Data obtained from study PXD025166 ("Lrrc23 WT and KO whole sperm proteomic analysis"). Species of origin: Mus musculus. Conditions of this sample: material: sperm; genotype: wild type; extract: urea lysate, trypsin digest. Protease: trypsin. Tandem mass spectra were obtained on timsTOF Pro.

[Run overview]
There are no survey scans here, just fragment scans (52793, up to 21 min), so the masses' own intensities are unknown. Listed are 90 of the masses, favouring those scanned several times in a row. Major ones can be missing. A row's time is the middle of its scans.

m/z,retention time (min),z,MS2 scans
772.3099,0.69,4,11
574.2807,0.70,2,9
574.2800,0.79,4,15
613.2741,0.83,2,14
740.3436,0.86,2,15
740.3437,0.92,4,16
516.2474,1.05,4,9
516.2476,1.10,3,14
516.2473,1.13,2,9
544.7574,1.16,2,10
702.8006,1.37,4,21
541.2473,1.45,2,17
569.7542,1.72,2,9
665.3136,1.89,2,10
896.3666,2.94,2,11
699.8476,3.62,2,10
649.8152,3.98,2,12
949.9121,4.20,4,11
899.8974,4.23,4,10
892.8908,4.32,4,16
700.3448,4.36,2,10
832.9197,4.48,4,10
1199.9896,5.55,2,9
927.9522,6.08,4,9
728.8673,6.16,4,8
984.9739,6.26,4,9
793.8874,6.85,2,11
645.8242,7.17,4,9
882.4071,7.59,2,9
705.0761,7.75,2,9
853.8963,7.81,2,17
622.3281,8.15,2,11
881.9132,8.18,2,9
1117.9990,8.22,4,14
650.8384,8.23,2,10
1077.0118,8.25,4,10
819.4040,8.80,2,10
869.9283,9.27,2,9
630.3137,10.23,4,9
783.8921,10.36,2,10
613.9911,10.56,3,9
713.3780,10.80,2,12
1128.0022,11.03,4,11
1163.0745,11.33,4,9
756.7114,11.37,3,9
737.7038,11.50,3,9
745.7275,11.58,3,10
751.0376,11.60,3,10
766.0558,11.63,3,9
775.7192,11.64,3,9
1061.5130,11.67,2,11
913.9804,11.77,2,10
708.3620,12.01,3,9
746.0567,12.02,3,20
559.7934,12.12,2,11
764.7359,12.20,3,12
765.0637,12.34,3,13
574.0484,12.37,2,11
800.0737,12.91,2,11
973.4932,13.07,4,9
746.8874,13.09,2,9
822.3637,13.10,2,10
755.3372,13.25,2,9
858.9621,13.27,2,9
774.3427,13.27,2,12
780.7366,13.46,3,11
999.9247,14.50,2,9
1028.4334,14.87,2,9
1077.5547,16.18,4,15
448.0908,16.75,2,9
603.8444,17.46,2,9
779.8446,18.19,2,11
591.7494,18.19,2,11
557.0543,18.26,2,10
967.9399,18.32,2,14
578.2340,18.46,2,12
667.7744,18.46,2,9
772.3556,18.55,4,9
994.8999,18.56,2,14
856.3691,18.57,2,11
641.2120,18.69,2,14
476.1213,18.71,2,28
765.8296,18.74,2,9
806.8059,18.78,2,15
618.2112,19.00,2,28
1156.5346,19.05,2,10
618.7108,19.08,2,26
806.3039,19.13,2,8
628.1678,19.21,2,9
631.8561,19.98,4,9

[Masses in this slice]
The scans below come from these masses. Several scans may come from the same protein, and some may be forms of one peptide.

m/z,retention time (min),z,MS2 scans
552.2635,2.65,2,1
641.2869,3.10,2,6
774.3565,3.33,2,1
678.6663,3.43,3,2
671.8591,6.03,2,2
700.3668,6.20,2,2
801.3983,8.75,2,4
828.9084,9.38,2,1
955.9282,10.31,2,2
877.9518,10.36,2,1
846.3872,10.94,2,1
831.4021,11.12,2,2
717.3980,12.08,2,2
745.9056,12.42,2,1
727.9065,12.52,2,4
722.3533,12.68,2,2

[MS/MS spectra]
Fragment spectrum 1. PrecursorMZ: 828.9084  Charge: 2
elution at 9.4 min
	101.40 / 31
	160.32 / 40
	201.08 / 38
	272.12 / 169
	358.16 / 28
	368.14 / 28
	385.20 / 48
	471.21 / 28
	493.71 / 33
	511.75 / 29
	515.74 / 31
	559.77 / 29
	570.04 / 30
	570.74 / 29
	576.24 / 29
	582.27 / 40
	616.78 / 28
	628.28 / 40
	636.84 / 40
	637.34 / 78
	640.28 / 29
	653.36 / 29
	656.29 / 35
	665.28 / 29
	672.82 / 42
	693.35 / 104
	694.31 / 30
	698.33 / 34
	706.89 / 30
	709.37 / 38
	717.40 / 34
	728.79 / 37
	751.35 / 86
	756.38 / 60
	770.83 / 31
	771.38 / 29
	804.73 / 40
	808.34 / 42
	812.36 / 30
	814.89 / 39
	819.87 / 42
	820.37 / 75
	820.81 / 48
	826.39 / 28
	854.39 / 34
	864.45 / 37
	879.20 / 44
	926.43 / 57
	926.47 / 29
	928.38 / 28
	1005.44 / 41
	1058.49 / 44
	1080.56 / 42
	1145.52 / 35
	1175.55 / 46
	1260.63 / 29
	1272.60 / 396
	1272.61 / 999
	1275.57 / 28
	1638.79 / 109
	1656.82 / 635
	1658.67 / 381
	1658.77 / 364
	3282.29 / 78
Peak identities: b(2) 201.08; b(3) 272.12; b(4) 385.20; y(10)++ 559.77; y(12)-NH3++ 628.28; y(13)++ 693.35; y(9) 1005.44; y(11) 1175.55; y(12) 1272.60
Candidate sequences:
* EAAIPGLNE[Carbamidomethyl]DEVASGK | 10%
* EAAIPGLNED[Carbamidomethyl]EVASGK | 10%
* EAAIPGLNEDE[Carbamidomethyl]VASGK | 10%
* other | 70%
Source protein: Nuclear autoantigenic sperm protein (Nasp, Q99MD9), if the peptide is right

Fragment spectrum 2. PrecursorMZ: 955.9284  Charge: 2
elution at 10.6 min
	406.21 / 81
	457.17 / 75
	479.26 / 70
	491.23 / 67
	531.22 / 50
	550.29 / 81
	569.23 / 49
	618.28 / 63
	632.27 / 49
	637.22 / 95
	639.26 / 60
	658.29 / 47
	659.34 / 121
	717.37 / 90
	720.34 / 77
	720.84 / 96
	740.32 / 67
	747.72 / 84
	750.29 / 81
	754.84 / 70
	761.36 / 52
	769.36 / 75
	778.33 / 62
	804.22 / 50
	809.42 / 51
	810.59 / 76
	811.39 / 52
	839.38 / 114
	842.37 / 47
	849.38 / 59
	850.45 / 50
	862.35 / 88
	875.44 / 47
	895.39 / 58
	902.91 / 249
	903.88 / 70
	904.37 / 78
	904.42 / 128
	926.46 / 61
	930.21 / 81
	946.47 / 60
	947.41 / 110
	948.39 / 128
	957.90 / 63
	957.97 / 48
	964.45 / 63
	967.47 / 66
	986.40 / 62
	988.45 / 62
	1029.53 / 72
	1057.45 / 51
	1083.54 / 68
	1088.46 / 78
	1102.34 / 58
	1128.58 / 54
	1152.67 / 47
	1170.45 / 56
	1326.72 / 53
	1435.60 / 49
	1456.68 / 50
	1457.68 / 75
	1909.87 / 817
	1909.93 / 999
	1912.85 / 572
Peak identities: y(4) 479.26; y(5) 550.29; b(5) 569.23; y(9)-H2O 946.47; p-NH3++ 947.41; y(9) 964.45; y(13) 1456.68; y(13) isotope 1457.68
Candidate sequences:
* AYGYNSQYDEAVAQFGK | 75%
* other | 25%
Source protein: Nuclear autoantigenic sperm protein (Nasp, Q99MD9), if the peptide is right

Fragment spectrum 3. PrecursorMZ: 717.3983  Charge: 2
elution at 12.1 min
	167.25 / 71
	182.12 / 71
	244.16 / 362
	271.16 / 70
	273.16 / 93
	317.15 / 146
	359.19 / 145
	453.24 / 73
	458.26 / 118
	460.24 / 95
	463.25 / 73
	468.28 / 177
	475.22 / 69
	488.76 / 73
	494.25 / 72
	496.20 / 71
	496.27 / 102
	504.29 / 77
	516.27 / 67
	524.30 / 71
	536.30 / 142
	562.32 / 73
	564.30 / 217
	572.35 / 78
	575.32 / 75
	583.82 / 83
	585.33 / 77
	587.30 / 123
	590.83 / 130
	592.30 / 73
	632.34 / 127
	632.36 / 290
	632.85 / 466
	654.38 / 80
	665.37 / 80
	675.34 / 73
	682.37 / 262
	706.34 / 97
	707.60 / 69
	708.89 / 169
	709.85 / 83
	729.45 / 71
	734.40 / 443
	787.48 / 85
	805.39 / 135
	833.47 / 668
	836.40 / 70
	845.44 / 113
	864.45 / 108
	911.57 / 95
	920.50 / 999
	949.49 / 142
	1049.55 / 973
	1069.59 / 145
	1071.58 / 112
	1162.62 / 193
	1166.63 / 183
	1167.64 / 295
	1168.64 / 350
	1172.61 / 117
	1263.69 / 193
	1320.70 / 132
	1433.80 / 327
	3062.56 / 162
Peak identities: y(2) 244.16; y(3) 359.19; y(4) 458.26; internal-SVYI 463.25; b(5)-H2O 496.27; y(9)-H2O++ 516.27; y(11)++ 632.34; b(7)-H2O 682.37; p-NH3++ 708.89; y(6) 734.40; y(7) 833.47; b(8)-H2O 845.44; y(8) 920.50; y(9) 1049.55; y(10) 1162.62; b(11)-H2O 1172.61; y(11) 1263.69; y(12) 1320.70
Candidate sequences:
* LGTLESVYIVDPK | 99%
Source protein: Cholesterol side-chain cleavage enzyme, mitochondrial (Cyp11a1, Q9QZ82)

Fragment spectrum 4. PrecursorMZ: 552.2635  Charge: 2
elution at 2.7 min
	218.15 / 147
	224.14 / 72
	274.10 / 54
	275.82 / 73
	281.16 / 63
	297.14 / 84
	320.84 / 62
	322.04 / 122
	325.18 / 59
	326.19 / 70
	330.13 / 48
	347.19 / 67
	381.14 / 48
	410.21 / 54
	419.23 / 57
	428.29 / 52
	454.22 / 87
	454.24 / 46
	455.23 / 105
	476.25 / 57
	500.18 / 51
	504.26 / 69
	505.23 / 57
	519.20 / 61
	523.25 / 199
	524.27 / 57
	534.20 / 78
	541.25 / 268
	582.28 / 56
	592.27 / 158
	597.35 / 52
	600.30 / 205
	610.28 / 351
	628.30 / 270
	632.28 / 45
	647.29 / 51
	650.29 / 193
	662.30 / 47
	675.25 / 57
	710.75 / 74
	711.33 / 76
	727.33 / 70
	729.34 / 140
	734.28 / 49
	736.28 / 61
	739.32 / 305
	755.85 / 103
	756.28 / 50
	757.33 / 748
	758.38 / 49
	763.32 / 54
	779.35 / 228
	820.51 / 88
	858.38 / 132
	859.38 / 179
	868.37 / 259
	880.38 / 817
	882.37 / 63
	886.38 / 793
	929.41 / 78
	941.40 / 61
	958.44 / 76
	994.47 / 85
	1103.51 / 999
Peak identities: none
Candidate sequences: not identified

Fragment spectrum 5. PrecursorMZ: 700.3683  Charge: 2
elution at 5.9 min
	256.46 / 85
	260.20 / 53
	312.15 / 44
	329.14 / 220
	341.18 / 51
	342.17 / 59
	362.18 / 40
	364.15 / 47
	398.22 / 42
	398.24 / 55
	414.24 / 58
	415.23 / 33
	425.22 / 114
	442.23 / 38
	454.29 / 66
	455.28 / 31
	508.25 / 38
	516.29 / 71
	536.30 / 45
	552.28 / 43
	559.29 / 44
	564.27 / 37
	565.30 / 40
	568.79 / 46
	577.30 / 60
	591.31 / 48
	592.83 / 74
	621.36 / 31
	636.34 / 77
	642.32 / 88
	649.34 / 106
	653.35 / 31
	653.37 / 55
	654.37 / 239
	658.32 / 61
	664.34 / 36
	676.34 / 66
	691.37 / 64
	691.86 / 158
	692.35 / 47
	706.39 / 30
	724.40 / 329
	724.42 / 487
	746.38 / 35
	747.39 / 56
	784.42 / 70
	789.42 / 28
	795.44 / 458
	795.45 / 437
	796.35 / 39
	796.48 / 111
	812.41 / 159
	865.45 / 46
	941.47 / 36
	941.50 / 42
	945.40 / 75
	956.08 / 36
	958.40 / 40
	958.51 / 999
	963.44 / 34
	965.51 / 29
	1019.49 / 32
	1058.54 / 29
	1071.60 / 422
Peak identities: y(2) 260.20; b(3) 329.14; internal-AAQA 342.17; y(7)++ 398.22; b(4) 442.23; y(9)++ 536.30; y(5)-NH3 636.34; y(5) 653.37; b(6)-H2O 658.32; b(6) 676.34; p-H2O++ 691.37; p-NH3++ 691.86; y(6) 724.40; y(7) 795.45; y(8)-NH3 941.47; y(8) 958.51; y(9) 1071.60
Candidate sequences:
* EAQLYAAQAH[Carbamidomethyl]LK | 70%
* other | 30%
Source protein: Nuclear autoantigenic sperm protein (Nasp, Q99MD9), if the peptide is right

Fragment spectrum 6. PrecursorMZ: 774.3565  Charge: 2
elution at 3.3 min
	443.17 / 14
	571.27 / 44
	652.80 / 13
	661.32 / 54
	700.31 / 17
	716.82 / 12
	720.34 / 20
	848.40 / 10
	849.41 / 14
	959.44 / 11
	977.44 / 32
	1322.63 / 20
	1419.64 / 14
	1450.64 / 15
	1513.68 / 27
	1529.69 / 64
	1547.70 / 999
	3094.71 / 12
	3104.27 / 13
Peak identities: b(4) 443.17; b(5) 571.27; y(11)-NH3++ 652.80; y(11)++ 661.32; b(6) 700.31; y(12)-H2O++ 716.82; y(6) 720.34; y(7) 848.40; y(8)-H2O 959.44; y(8) 977.44; y(12) 1450.64; p 1547.70
Candidate sequences:
* PETDKEQESEVEK | 99%
Source protein: Nuclear autoantigenic sperm protein (Nasp, Q99MD9)

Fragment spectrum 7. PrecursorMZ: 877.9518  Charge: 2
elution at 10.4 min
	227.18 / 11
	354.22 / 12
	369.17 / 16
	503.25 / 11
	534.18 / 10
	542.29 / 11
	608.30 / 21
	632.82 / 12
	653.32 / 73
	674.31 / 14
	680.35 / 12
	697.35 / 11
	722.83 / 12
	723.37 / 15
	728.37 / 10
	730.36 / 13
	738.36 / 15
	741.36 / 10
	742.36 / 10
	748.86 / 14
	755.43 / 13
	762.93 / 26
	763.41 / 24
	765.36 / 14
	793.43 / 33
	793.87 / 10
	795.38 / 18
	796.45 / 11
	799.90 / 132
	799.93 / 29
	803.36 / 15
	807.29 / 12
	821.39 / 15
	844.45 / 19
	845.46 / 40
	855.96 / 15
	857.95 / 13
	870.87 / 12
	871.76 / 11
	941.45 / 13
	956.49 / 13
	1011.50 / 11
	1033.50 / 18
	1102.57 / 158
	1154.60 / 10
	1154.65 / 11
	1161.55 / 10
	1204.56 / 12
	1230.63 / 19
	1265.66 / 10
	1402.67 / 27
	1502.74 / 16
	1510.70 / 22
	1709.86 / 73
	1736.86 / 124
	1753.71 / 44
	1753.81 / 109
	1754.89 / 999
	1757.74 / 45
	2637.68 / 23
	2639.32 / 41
Peak identities: b(6) 653.32; y(5) 680.35; y(13)-H2O++ 742.36; y(6) 793.43; y(14)++ 799.90; y(9) 1102.57; b(11) 1204.56; y(10) 1230.63; y(12) 1402.67; p 1754.89
Candidate sequences:
* [Carbamidomethyl]-VPVGDQPPDIEYQIK | 75%
* other | 25%
Source protein: Dynamin-2 (Dnm2, P39054), if the peptide is right

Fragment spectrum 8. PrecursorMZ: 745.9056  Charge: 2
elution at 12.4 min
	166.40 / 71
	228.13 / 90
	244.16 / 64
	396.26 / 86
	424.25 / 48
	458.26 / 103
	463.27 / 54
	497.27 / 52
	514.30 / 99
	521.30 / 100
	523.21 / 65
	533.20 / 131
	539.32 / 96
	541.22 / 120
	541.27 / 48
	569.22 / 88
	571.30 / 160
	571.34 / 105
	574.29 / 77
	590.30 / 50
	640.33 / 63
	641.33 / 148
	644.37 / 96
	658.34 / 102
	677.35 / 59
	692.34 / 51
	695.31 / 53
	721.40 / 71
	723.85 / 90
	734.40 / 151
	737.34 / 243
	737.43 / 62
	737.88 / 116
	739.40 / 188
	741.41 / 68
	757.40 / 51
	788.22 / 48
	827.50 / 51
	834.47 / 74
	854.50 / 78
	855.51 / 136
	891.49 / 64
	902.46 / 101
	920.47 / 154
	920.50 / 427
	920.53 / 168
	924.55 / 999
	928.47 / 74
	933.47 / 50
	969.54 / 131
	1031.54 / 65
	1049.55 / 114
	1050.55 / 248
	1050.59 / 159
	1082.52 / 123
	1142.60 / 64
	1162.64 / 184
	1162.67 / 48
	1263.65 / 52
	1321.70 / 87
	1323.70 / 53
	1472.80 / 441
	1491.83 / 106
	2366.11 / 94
Relative to scan 3, the neutral mass is about 57.01 Da heavier. Recurring here: scan 3's y(2), y(4), y(6), y(8), y(9) and y(10).
Peak identities: b(2) 228.13; y(2) 244.16; b(4)-H2O 424.25; y(4) 458.26; b(5) 571.30; y(5) 571.34; b(6)-H2O 640.33; b(6) 658.34; y(6) 734.40; b(7)-H2O 739.40; b(7) 757.40; b(8)-H2O 902.46; b(8) 920.47; y(8) 920.50; y(9)-H2O 1031.54; y(9) 1049.55; y(10) 1162.64; y(11) 1263.65
Candidate sequences:
* [Carbamidomethyl]-LGTLESVYIVDPK | 75%
* other | 25%
Source protein: Cholesterol side-chain cleavage enzyme, mitochondrial (Cyp11a1, Q9QZ82), if the peptide is right

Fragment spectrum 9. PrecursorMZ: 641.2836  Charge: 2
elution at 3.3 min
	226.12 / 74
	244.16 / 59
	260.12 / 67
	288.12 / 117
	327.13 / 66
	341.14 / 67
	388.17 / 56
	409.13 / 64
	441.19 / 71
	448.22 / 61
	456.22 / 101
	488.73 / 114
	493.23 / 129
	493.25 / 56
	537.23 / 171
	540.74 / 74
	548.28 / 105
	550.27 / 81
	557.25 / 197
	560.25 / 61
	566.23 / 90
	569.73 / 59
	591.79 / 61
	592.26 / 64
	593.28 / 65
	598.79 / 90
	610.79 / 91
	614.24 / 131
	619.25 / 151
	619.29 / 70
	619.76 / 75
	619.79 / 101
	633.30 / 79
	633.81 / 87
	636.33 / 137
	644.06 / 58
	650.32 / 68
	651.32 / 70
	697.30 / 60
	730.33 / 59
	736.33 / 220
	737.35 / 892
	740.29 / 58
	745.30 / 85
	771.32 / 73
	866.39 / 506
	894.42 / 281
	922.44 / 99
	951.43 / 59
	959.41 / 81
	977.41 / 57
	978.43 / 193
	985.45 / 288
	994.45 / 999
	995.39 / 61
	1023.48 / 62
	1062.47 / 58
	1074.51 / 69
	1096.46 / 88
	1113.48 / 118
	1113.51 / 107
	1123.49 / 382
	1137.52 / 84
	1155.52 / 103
Peak identities: a(2) 260.12; b(2) 288.12; y(8)-H2O++ 488.73; y(4) 537.23; b(5)-H2O 614.24; y(5)-NH3 633.30; y(5) 650.32; y(6) 737.35; y(7) 866.39; y(8)-NH3 977.41; y(8) 994.45; y(9) 1123.49
Candidate sequences:
* [Carbamidomethyl]-TEQESLC[Carbamidomethyl]TEK | 70%
* TE[Carbamidomethyl]QESLC[Carbamidomethyl]TEK | 10%
* other | 20%
Source protein: Nuclear autoantigenic sperm protein (Nasp, Q99MD9), if the peptide is right

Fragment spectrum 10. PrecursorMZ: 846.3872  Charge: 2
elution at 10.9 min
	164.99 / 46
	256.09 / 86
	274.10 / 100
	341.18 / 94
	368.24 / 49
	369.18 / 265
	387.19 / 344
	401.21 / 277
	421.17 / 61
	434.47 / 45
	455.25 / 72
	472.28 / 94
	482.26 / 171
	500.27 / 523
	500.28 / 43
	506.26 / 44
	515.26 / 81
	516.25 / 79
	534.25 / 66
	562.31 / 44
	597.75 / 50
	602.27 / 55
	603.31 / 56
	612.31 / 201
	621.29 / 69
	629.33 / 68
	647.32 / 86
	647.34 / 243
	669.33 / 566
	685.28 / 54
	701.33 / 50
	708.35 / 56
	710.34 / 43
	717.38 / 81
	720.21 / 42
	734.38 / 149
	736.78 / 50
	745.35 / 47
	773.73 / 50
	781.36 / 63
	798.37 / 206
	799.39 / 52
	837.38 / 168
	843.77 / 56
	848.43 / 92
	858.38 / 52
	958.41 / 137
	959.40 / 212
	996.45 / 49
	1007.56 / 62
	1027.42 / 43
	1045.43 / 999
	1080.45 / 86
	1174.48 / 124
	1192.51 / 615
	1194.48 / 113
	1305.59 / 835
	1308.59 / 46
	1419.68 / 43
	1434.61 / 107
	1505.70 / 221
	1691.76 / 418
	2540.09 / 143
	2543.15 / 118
Peak identities: b(3)-H2O 256.09; b(3) 274.10; b(4)-H2O 369.18; b(4) 387.19; y(3) 401.21; a(5) 472.28; b(5)-H2O 482.26; b(5) 500.27; y(4) 515.26; y(5) 612.31; b(6)-H2O 629.33; b(6) 647.34; y(6) 669.33; y(12)-NH3++ 701.33; b(7) 734.38; y(7) 798.37; p-H2O++ 837.38; y(8) 958.41; y(9)-H2O 1027.42; y(9) 1045.43; b(10) 1080.45; y(10)-H2O 1174.48; y(10) 1192.51; y(11) 1305.59; y(13) 1505.70; p 1691.76
Candidate sequences:
* DASILFSC[Carbamidomethyl]EGPNPER | 99%
Source protein: Cholesterol side-chain cleavage enzyme, mitochondrial (Cyp11a1, Q9QZ82)

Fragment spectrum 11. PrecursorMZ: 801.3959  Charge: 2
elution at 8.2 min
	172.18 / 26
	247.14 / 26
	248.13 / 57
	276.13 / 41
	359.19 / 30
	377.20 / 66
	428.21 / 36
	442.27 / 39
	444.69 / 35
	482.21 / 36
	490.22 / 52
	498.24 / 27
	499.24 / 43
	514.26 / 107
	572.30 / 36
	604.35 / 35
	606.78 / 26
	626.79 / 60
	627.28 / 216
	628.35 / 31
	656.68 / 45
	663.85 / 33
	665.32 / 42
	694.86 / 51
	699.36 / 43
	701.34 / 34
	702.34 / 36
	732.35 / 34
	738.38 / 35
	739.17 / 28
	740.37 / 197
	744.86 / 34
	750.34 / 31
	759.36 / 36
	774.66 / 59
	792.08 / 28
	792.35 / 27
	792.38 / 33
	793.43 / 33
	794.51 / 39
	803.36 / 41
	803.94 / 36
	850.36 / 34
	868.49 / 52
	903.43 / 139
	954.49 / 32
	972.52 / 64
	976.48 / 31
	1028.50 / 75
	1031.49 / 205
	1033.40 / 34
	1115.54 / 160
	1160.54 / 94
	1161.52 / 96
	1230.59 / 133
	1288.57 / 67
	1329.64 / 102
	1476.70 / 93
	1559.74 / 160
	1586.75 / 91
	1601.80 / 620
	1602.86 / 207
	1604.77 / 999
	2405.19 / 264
Peak identities: y(4) 498.24; y(5) 627.28; b(6) 699.36; y(11)++ 701.34; y(6) 740.37; y(12)++ 744.86; p-H2O++ 792.38; y(7) 903.43; y(8) 1031.49; y(9) 1160.54; y(10) 1288.57; p 1601.80
Candidate sequences:
* LSLQEQYLEAHDR | 99%
Source protein: Nuclear autoantigenic sperm protein (Nasp, Q99MD9)

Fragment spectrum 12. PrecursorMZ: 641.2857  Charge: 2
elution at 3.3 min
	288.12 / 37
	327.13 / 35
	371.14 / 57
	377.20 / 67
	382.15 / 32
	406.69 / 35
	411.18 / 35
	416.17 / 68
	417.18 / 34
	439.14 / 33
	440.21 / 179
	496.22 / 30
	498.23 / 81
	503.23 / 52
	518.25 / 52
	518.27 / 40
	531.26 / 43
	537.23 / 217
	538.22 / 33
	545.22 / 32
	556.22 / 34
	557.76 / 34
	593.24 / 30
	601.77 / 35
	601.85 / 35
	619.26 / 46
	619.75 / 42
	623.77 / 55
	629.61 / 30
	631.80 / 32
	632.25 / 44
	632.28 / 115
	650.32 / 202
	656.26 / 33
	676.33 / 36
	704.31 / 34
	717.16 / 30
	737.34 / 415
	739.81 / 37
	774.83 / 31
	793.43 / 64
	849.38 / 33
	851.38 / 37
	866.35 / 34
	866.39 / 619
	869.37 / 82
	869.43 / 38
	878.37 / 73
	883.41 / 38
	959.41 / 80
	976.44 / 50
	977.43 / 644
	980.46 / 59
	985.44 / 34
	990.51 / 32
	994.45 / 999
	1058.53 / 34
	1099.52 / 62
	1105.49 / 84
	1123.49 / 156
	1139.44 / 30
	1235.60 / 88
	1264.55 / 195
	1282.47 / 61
Peak identities: b(2) 288.12; y(3) 377.20; b(3) 416.17; y(4) 537.23; b(4) 545.22; b(5) 632.25; p-H2O++ 632.28; y(5) 650.32; y(6) 737.34; y(7) 866.39; y(8)-H2O 976.44; y(8)-NH3 977.43; y(8) 994.45; y(9)-H2O 1105.49; y(9) 1123.49
Candidate sequences:
* [Carbamidomethyl]-TEQESLC[Carbamidomethyl]TEK | 80%
* other | 20%
Source protein: Nuclear autoantigenic sperm protein (Nasp, Q99MD9), if the peptide is right

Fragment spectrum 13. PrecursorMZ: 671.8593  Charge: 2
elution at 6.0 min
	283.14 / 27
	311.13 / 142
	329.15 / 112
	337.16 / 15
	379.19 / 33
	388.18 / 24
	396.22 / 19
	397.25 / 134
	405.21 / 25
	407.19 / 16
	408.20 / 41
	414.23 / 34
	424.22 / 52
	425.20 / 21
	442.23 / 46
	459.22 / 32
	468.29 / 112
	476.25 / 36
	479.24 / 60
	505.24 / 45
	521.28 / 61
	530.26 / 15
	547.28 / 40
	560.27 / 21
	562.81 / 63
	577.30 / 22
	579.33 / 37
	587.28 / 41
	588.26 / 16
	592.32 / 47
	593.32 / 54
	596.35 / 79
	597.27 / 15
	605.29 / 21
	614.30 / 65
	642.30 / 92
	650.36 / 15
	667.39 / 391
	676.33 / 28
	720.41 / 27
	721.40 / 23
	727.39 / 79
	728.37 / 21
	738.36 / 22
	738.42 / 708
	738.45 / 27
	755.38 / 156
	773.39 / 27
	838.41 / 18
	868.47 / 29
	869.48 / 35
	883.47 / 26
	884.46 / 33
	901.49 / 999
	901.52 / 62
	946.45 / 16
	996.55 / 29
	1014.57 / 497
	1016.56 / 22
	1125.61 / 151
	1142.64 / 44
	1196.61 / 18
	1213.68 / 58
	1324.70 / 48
Peak identities: b(3)-H2O 311.13; b(3) 329.15; internal-QAH 337.16; y(3) 397.25; internal-QLY 405.21; internal-AQAH 408.20; a(4) 414.23; b(4)-H2O 424.22; b(4)-NH3 425.20; b(4) 442.23; y(4) 468.29; internal-AQLY 476.25; a(5) 577.30; y(5)-NH3 579.33; b(5)-H2O 587.28; b(5)-NH3 588.26; y(5) 596.35; b(5) 605.29; y(6)-NH3 650.36; y(6) 667.39; b(6) 676.33; y(7)-NH3 721.40; y(7) 738.42; y(8)-NH3 884.46; y(8) 901.49; b(9) 946.45; y(9) 1014.57; y(10)-NH3 1125.61; y(10) 1142.64; b(11) 1196.61; y(11) 1213.68
Candidate sequences:
* EAQLYAAQAHLK | 99%
Source protein: Nuclear autoantigenic sperm protein (Nasp, Q99MD9)

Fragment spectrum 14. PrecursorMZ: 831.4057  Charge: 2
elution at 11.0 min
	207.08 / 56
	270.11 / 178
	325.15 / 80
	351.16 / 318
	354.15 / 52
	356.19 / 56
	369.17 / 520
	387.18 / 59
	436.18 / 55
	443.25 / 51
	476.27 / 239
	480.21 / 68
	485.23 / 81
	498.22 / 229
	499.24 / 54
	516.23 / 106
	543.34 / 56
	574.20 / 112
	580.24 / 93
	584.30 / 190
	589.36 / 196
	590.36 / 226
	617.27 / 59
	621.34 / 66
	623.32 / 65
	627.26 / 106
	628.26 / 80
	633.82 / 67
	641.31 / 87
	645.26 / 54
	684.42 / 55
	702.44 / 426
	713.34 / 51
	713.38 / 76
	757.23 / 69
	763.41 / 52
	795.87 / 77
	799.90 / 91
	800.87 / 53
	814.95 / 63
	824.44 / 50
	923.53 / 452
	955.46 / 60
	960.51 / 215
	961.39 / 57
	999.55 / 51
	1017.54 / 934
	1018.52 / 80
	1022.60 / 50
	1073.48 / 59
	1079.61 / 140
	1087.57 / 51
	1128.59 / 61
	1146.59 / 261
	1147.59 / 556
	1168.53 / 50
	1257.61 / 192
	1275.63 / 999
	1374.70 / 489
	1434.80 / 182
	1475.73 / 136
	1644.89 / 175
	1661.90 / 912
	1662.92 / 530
Peak identities: b(2)-H2O 270.11; b(3)-H2O 369.17; b(3) 387.18; internal-EIIS 443.25; y(4) 476.27; b(4)-H2O 498.22; b(4) 516.23; y(5) 589.36; a(5) 617.27; b(5)-H2O 627.26; b(5) 645.26; y(6)-H2O 684.42; y(6) 702.44; y(8) 960.51; y(9)-H2O 999.55; y(9) 1017.54; b(9) 1073.48; y(10)-H2O 1128.59; y(10) 1146.59; b(10)-H2O 1168.53; y(11)-H2O 1257.61; y(11) 1275.63; y(12) 1374.70; y(13) 1475.73
Candidate sequences:
* [Carbamidomethyl]-ETVEEGEEIISLEK | 50%
* E[Carbamidomethyl]TVEEGEEIISLEK | 35%
* other | 15%
Source protein: Nuclear autoantigenic sperm protein (Nasp, Q99MD9)

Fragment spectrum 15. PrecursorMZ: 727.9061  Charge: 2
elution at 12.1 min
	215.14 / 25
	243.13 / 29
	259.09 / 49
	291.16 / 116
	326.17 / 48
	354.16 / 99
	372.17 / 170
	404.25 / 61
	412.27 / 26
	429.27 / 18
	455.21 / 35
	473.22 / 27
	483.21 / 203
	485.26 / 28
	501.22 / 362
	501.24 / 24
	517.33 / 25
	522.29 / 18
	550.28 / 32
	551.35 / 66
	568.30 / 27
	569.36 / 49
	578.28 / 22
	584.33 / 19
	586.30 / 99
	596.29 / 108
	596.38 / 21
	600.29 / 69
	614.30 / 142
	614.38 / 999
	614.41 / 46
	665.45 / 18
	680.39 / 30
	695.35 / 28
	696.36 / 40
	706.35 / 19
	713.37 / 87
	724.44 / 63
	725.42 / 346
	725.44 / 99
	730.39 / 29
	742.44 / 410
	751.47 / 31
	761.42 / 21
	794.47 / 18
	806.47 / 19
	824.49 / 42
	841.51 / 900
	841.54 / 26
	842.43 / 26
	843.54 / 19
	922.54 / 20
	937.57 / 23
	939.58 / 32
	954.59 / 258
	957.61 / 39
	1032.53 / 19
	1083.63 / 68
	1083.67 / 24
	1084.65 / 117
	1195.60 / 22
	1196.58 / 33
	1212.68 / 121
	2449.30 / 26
Peak identities: a(2) 215.14; b(2) 243.13; internal-EE 259.09; b(3)-H2O 354.16; b(3) 372.17; a(4) 473.22; b(4)-H2O 483.21; internal-IEEL 485.26; b(4) 501.22; b(5)-H2O 596.29; b(5) 614.30; y(7) 841.51; y(8)-NH3 937.57; y(8) 954.59; y(9) 1083.63; y(10) 1212.68
Candidate sequences:
* EIEELKELLPEI | 45%
* other | 55%
Source protein: Nuclear autoantigenic sperm protein (Nasp, Q99MD9), if the peptide is right

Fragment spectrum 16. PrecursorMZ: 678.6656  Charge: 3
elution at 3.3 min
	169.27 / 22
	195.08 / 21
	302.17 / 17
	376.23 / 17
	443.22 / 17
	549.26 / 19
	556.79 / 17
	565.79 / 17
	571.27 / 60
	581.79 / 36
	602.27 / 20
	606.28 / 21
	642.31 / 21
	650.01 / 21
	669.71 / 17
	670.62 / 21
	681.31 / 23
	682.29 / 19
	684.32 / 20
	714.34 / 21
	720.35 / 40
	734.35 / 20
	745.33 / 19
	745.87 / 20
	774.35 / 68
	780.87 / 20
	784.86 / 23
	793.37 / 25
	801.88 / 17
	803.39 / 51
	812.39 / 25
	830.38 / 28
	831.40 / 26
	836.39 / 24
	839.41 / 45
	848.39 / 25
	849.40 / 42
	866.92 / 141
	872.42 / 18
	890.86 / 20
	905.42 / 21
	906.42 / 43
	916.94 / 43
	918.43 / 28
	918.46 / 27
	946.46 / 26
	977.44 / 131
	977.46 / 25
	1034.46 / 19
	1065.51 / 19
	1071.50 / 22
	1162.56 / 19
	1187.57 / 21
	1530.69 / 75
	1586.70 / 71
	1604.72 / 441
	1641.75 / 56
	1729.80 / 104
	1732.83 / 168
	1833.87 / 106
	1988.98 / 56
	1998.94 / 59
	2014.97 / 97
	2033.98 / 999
Peak identities: b(3) 302.17; internal-PETDK 571.27; y(9)++ 581.79; y(11)-NH3++ 681.31; y(6) 720.35; y(12)-H2O++ 745.33; b(14)++ 830.38; y(7) 848.39; y(14)++ 866.92; y(8) 1034.46; y(9) 1162.56; y(13)-H2O 1586.70; y(13) 1604.72; b(14)-H2O 1641.75; y(14) 1732.83; y(15) 1833.87; p 2033.98
Candidate sequences:
* SLTKPETDKE[Carbamidomethyl]QESEVEK | 30%
* SLTKPETDK[Carbamidomethyl]EQESEVEK | 20%
* SLTKPETDKEQESEVE[Carbamidomethyl]K | 10%
* SLTKPETDKEQE[Carbamidomethyl]SEVEK | 5%
* other | 35%
Source protein: Nuclear autoantigenic sperm protein (Nasp, Q99MD9), if the peptide is right

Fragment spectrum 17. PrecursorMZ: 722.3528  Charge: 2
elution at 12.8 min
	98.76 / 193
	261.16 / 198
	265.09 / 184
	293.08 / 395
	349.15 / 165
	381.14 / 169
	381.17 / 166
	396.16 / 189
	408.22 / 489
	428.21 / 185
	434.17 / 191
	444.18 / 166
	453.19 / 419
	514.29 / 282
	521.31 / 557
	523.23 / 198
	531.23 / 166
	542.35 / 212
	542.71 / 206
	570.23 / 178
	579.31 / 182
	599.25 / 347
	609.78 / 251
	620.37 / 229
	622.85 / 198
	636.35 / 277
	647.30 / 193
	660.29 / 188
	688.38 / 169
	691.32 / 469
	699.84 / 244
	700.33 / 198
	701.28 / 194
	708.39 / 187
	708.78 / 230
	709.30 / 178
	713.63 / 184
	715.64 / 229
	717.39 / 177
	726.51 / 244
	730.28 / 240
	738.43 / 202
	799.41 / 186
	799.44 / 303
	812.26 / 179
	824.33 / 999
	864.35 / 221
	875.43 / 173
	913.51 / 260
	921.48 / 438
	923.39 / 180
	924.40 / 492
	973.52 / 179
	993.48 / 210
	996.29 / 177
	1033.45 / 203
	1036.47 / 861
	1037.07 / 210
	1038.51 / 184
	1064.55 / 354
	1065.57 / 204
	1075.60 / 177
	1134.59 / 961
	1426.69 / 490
Peak identities: y(2) 261.16; b(3) 381.14; y(3) 408.22; b(4)-H2O 434.17; b(8)-H2O++ 453.19; y(4) 521.31; b(5) 523.23; y(5) 620.37; b(6) 709.30; y(6)-H2O 717.39; b(7) 824.33; y(7) 921.48; b(8) 923.39; b(9) 1036.47; y(10) 1134.59
Candidate sequences:
* DH[Carbamidomethyl]AAAWDVIFNK | 45%
* D[Carbamidomethyl]HAAAWDVIFNK | 20%
* [Carbamidomethyl]-DHAAAWDVIFNK | 10%
* other | 25%
Source protein: Cholesterol side-chain cleavage enzyme, mitochondrial (Cyp11a1, Q9QZ82), if the peptide is right

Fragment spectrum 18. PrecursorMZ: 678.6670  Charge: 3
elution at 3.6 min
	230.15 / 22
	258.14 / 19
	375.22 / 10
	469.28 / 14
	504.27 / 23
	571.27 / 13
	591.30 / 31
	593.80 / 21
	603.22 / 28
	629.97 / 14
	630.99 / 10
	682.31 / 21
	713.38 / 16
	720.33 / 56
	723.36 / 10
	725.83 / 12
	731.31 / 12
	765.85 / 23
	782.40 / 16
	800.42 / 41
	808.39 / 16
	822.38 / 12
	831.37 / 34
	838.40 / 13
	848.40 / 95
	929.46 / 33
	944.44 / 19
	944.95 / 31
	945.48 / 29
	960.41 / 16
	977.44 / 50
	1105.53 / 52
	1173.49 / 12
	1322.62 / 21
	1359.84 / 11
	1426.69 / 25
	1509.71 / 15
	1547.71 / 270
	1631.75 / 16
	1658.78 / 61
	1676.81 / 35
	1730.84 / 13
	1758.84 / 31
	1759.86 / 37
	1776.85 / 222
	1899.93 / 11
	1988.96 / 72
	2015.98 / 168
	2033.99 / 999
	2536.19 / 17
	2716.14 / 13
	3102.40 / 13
Relative to scan 6, the neutral mass is about 486.28 Da heavier. Shared peaks include that scan's y(6), y(7) and y(8). Moved by the same mass: that scan's b(4) to 929.46 (b(8) here).
Peak identities: a(2) 230.15; b(2) 258.14; y(3) 375.22; b(4)-H2O 469.28; y(4) 504.27; internal-PETDK 571.27; y(5) 591.30; b(10)++ 593.80; b(6) 713.38; y(6) 720.33; y(12)++ 725.83; b(13)++ 765.85; y(7)-NH3 831.37; y(14)++ 838.40; y(7) 848.40; b(8) 929.46; b(16)++ 944.44; y(16)++ 945.48; y(8)-NH3 960.41; y(8) 977.44; y(9) 1105.53; b(12)-NH3 1426.69; y(13) 1547.71; y(14)-NH3 1658.78; a(15) 1730.84; b(15) 1758.84; b(15) isotope 1759.86; y(15) 1776.85; p 2033.99
Candidate sequences:
* [Carbamidomethyl]-SLTKPETDKEQESEVEK | 85%
* other | 15%
Source protein: Nuclear autoantigenic sperm protein (Nasp, Q99MD9)

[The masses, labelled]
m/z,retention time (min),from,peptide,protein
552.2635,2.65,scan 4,unassigned,-
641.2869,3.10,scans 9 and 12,[Carbamidomethyl]-TEQESLC[Carbamidomethyl]TEK (uncertain),"Nasp, if the peptide is right"
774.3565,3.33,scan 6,PETDKEQESEVEK,Nasp
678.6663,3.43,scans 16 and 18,[Carbamidomethyl]-SLTKPETDKEQESEVEK,Nasp
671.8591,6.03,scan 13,EAQLYAAQAHLK,Nasp
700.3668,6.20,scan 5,EAQLYAAQAH[Carbamidomethyl]LK (uncertain),"Nasp, if the peptide is right"
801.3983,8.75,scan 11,LSLQEQYLEAHDR,Nasp
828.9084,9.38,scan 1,EAAIPGLNE[Carbamidomethyl]DEVASGK (only a guess),"Nasp, if the peptide is right"
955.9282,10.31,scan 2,AYGYNSQYDEAVAQFGK (uncertain),"Nasp, if the peptide is right"
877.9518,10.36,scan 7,[Carbamidomethyl]-VPVGDQPPDIEYQIK (uncertain),"Dnm2, if the peptide is right"
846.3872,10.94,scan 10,DASILFSC[Carbamidomethyl]EGPNPER,Cyp11a1
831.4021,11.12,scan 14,[Carbamidomethyl]-ETVEEGEEIISLEK (site uncertain),Nasp
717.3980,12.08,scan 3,LGTLESVYIVDPK,Cyp11a1
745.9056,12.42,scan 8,[Carbamidomethyl]-LGTLESVYIVDPK (uncertain),"Cyp11a1, if the peptide is right"
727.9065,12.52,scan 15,EIEELKELLPEI (only a guess),"Nasp, if the peptide is right"
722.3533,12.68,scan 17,DH[Carbamidomethyl]AAAWDVIFNK (only a guess),"Cyp11a1, if the peptide is right"

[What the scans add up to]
- Scans 3 and 10: 2 peptides of Cholesterol side-chain cleavage enzyme, mitochondrial (Cyp11a1, Q9QZ82). These scans cover residues 90-117 of its 526 residues. Scans 8 and 17 may belong here too.
- Scans 6, 11, 13, 14 and 18: 5 peptides of Nuclear autoantigenic sperm protein (Nasp, Q99MD9). These scans cover residues 163-179, 255-268, 522-533 and 555-567 of its 773 residues. Scans 1, 2, 5, 9, 12, 15 and 16 may belong here too.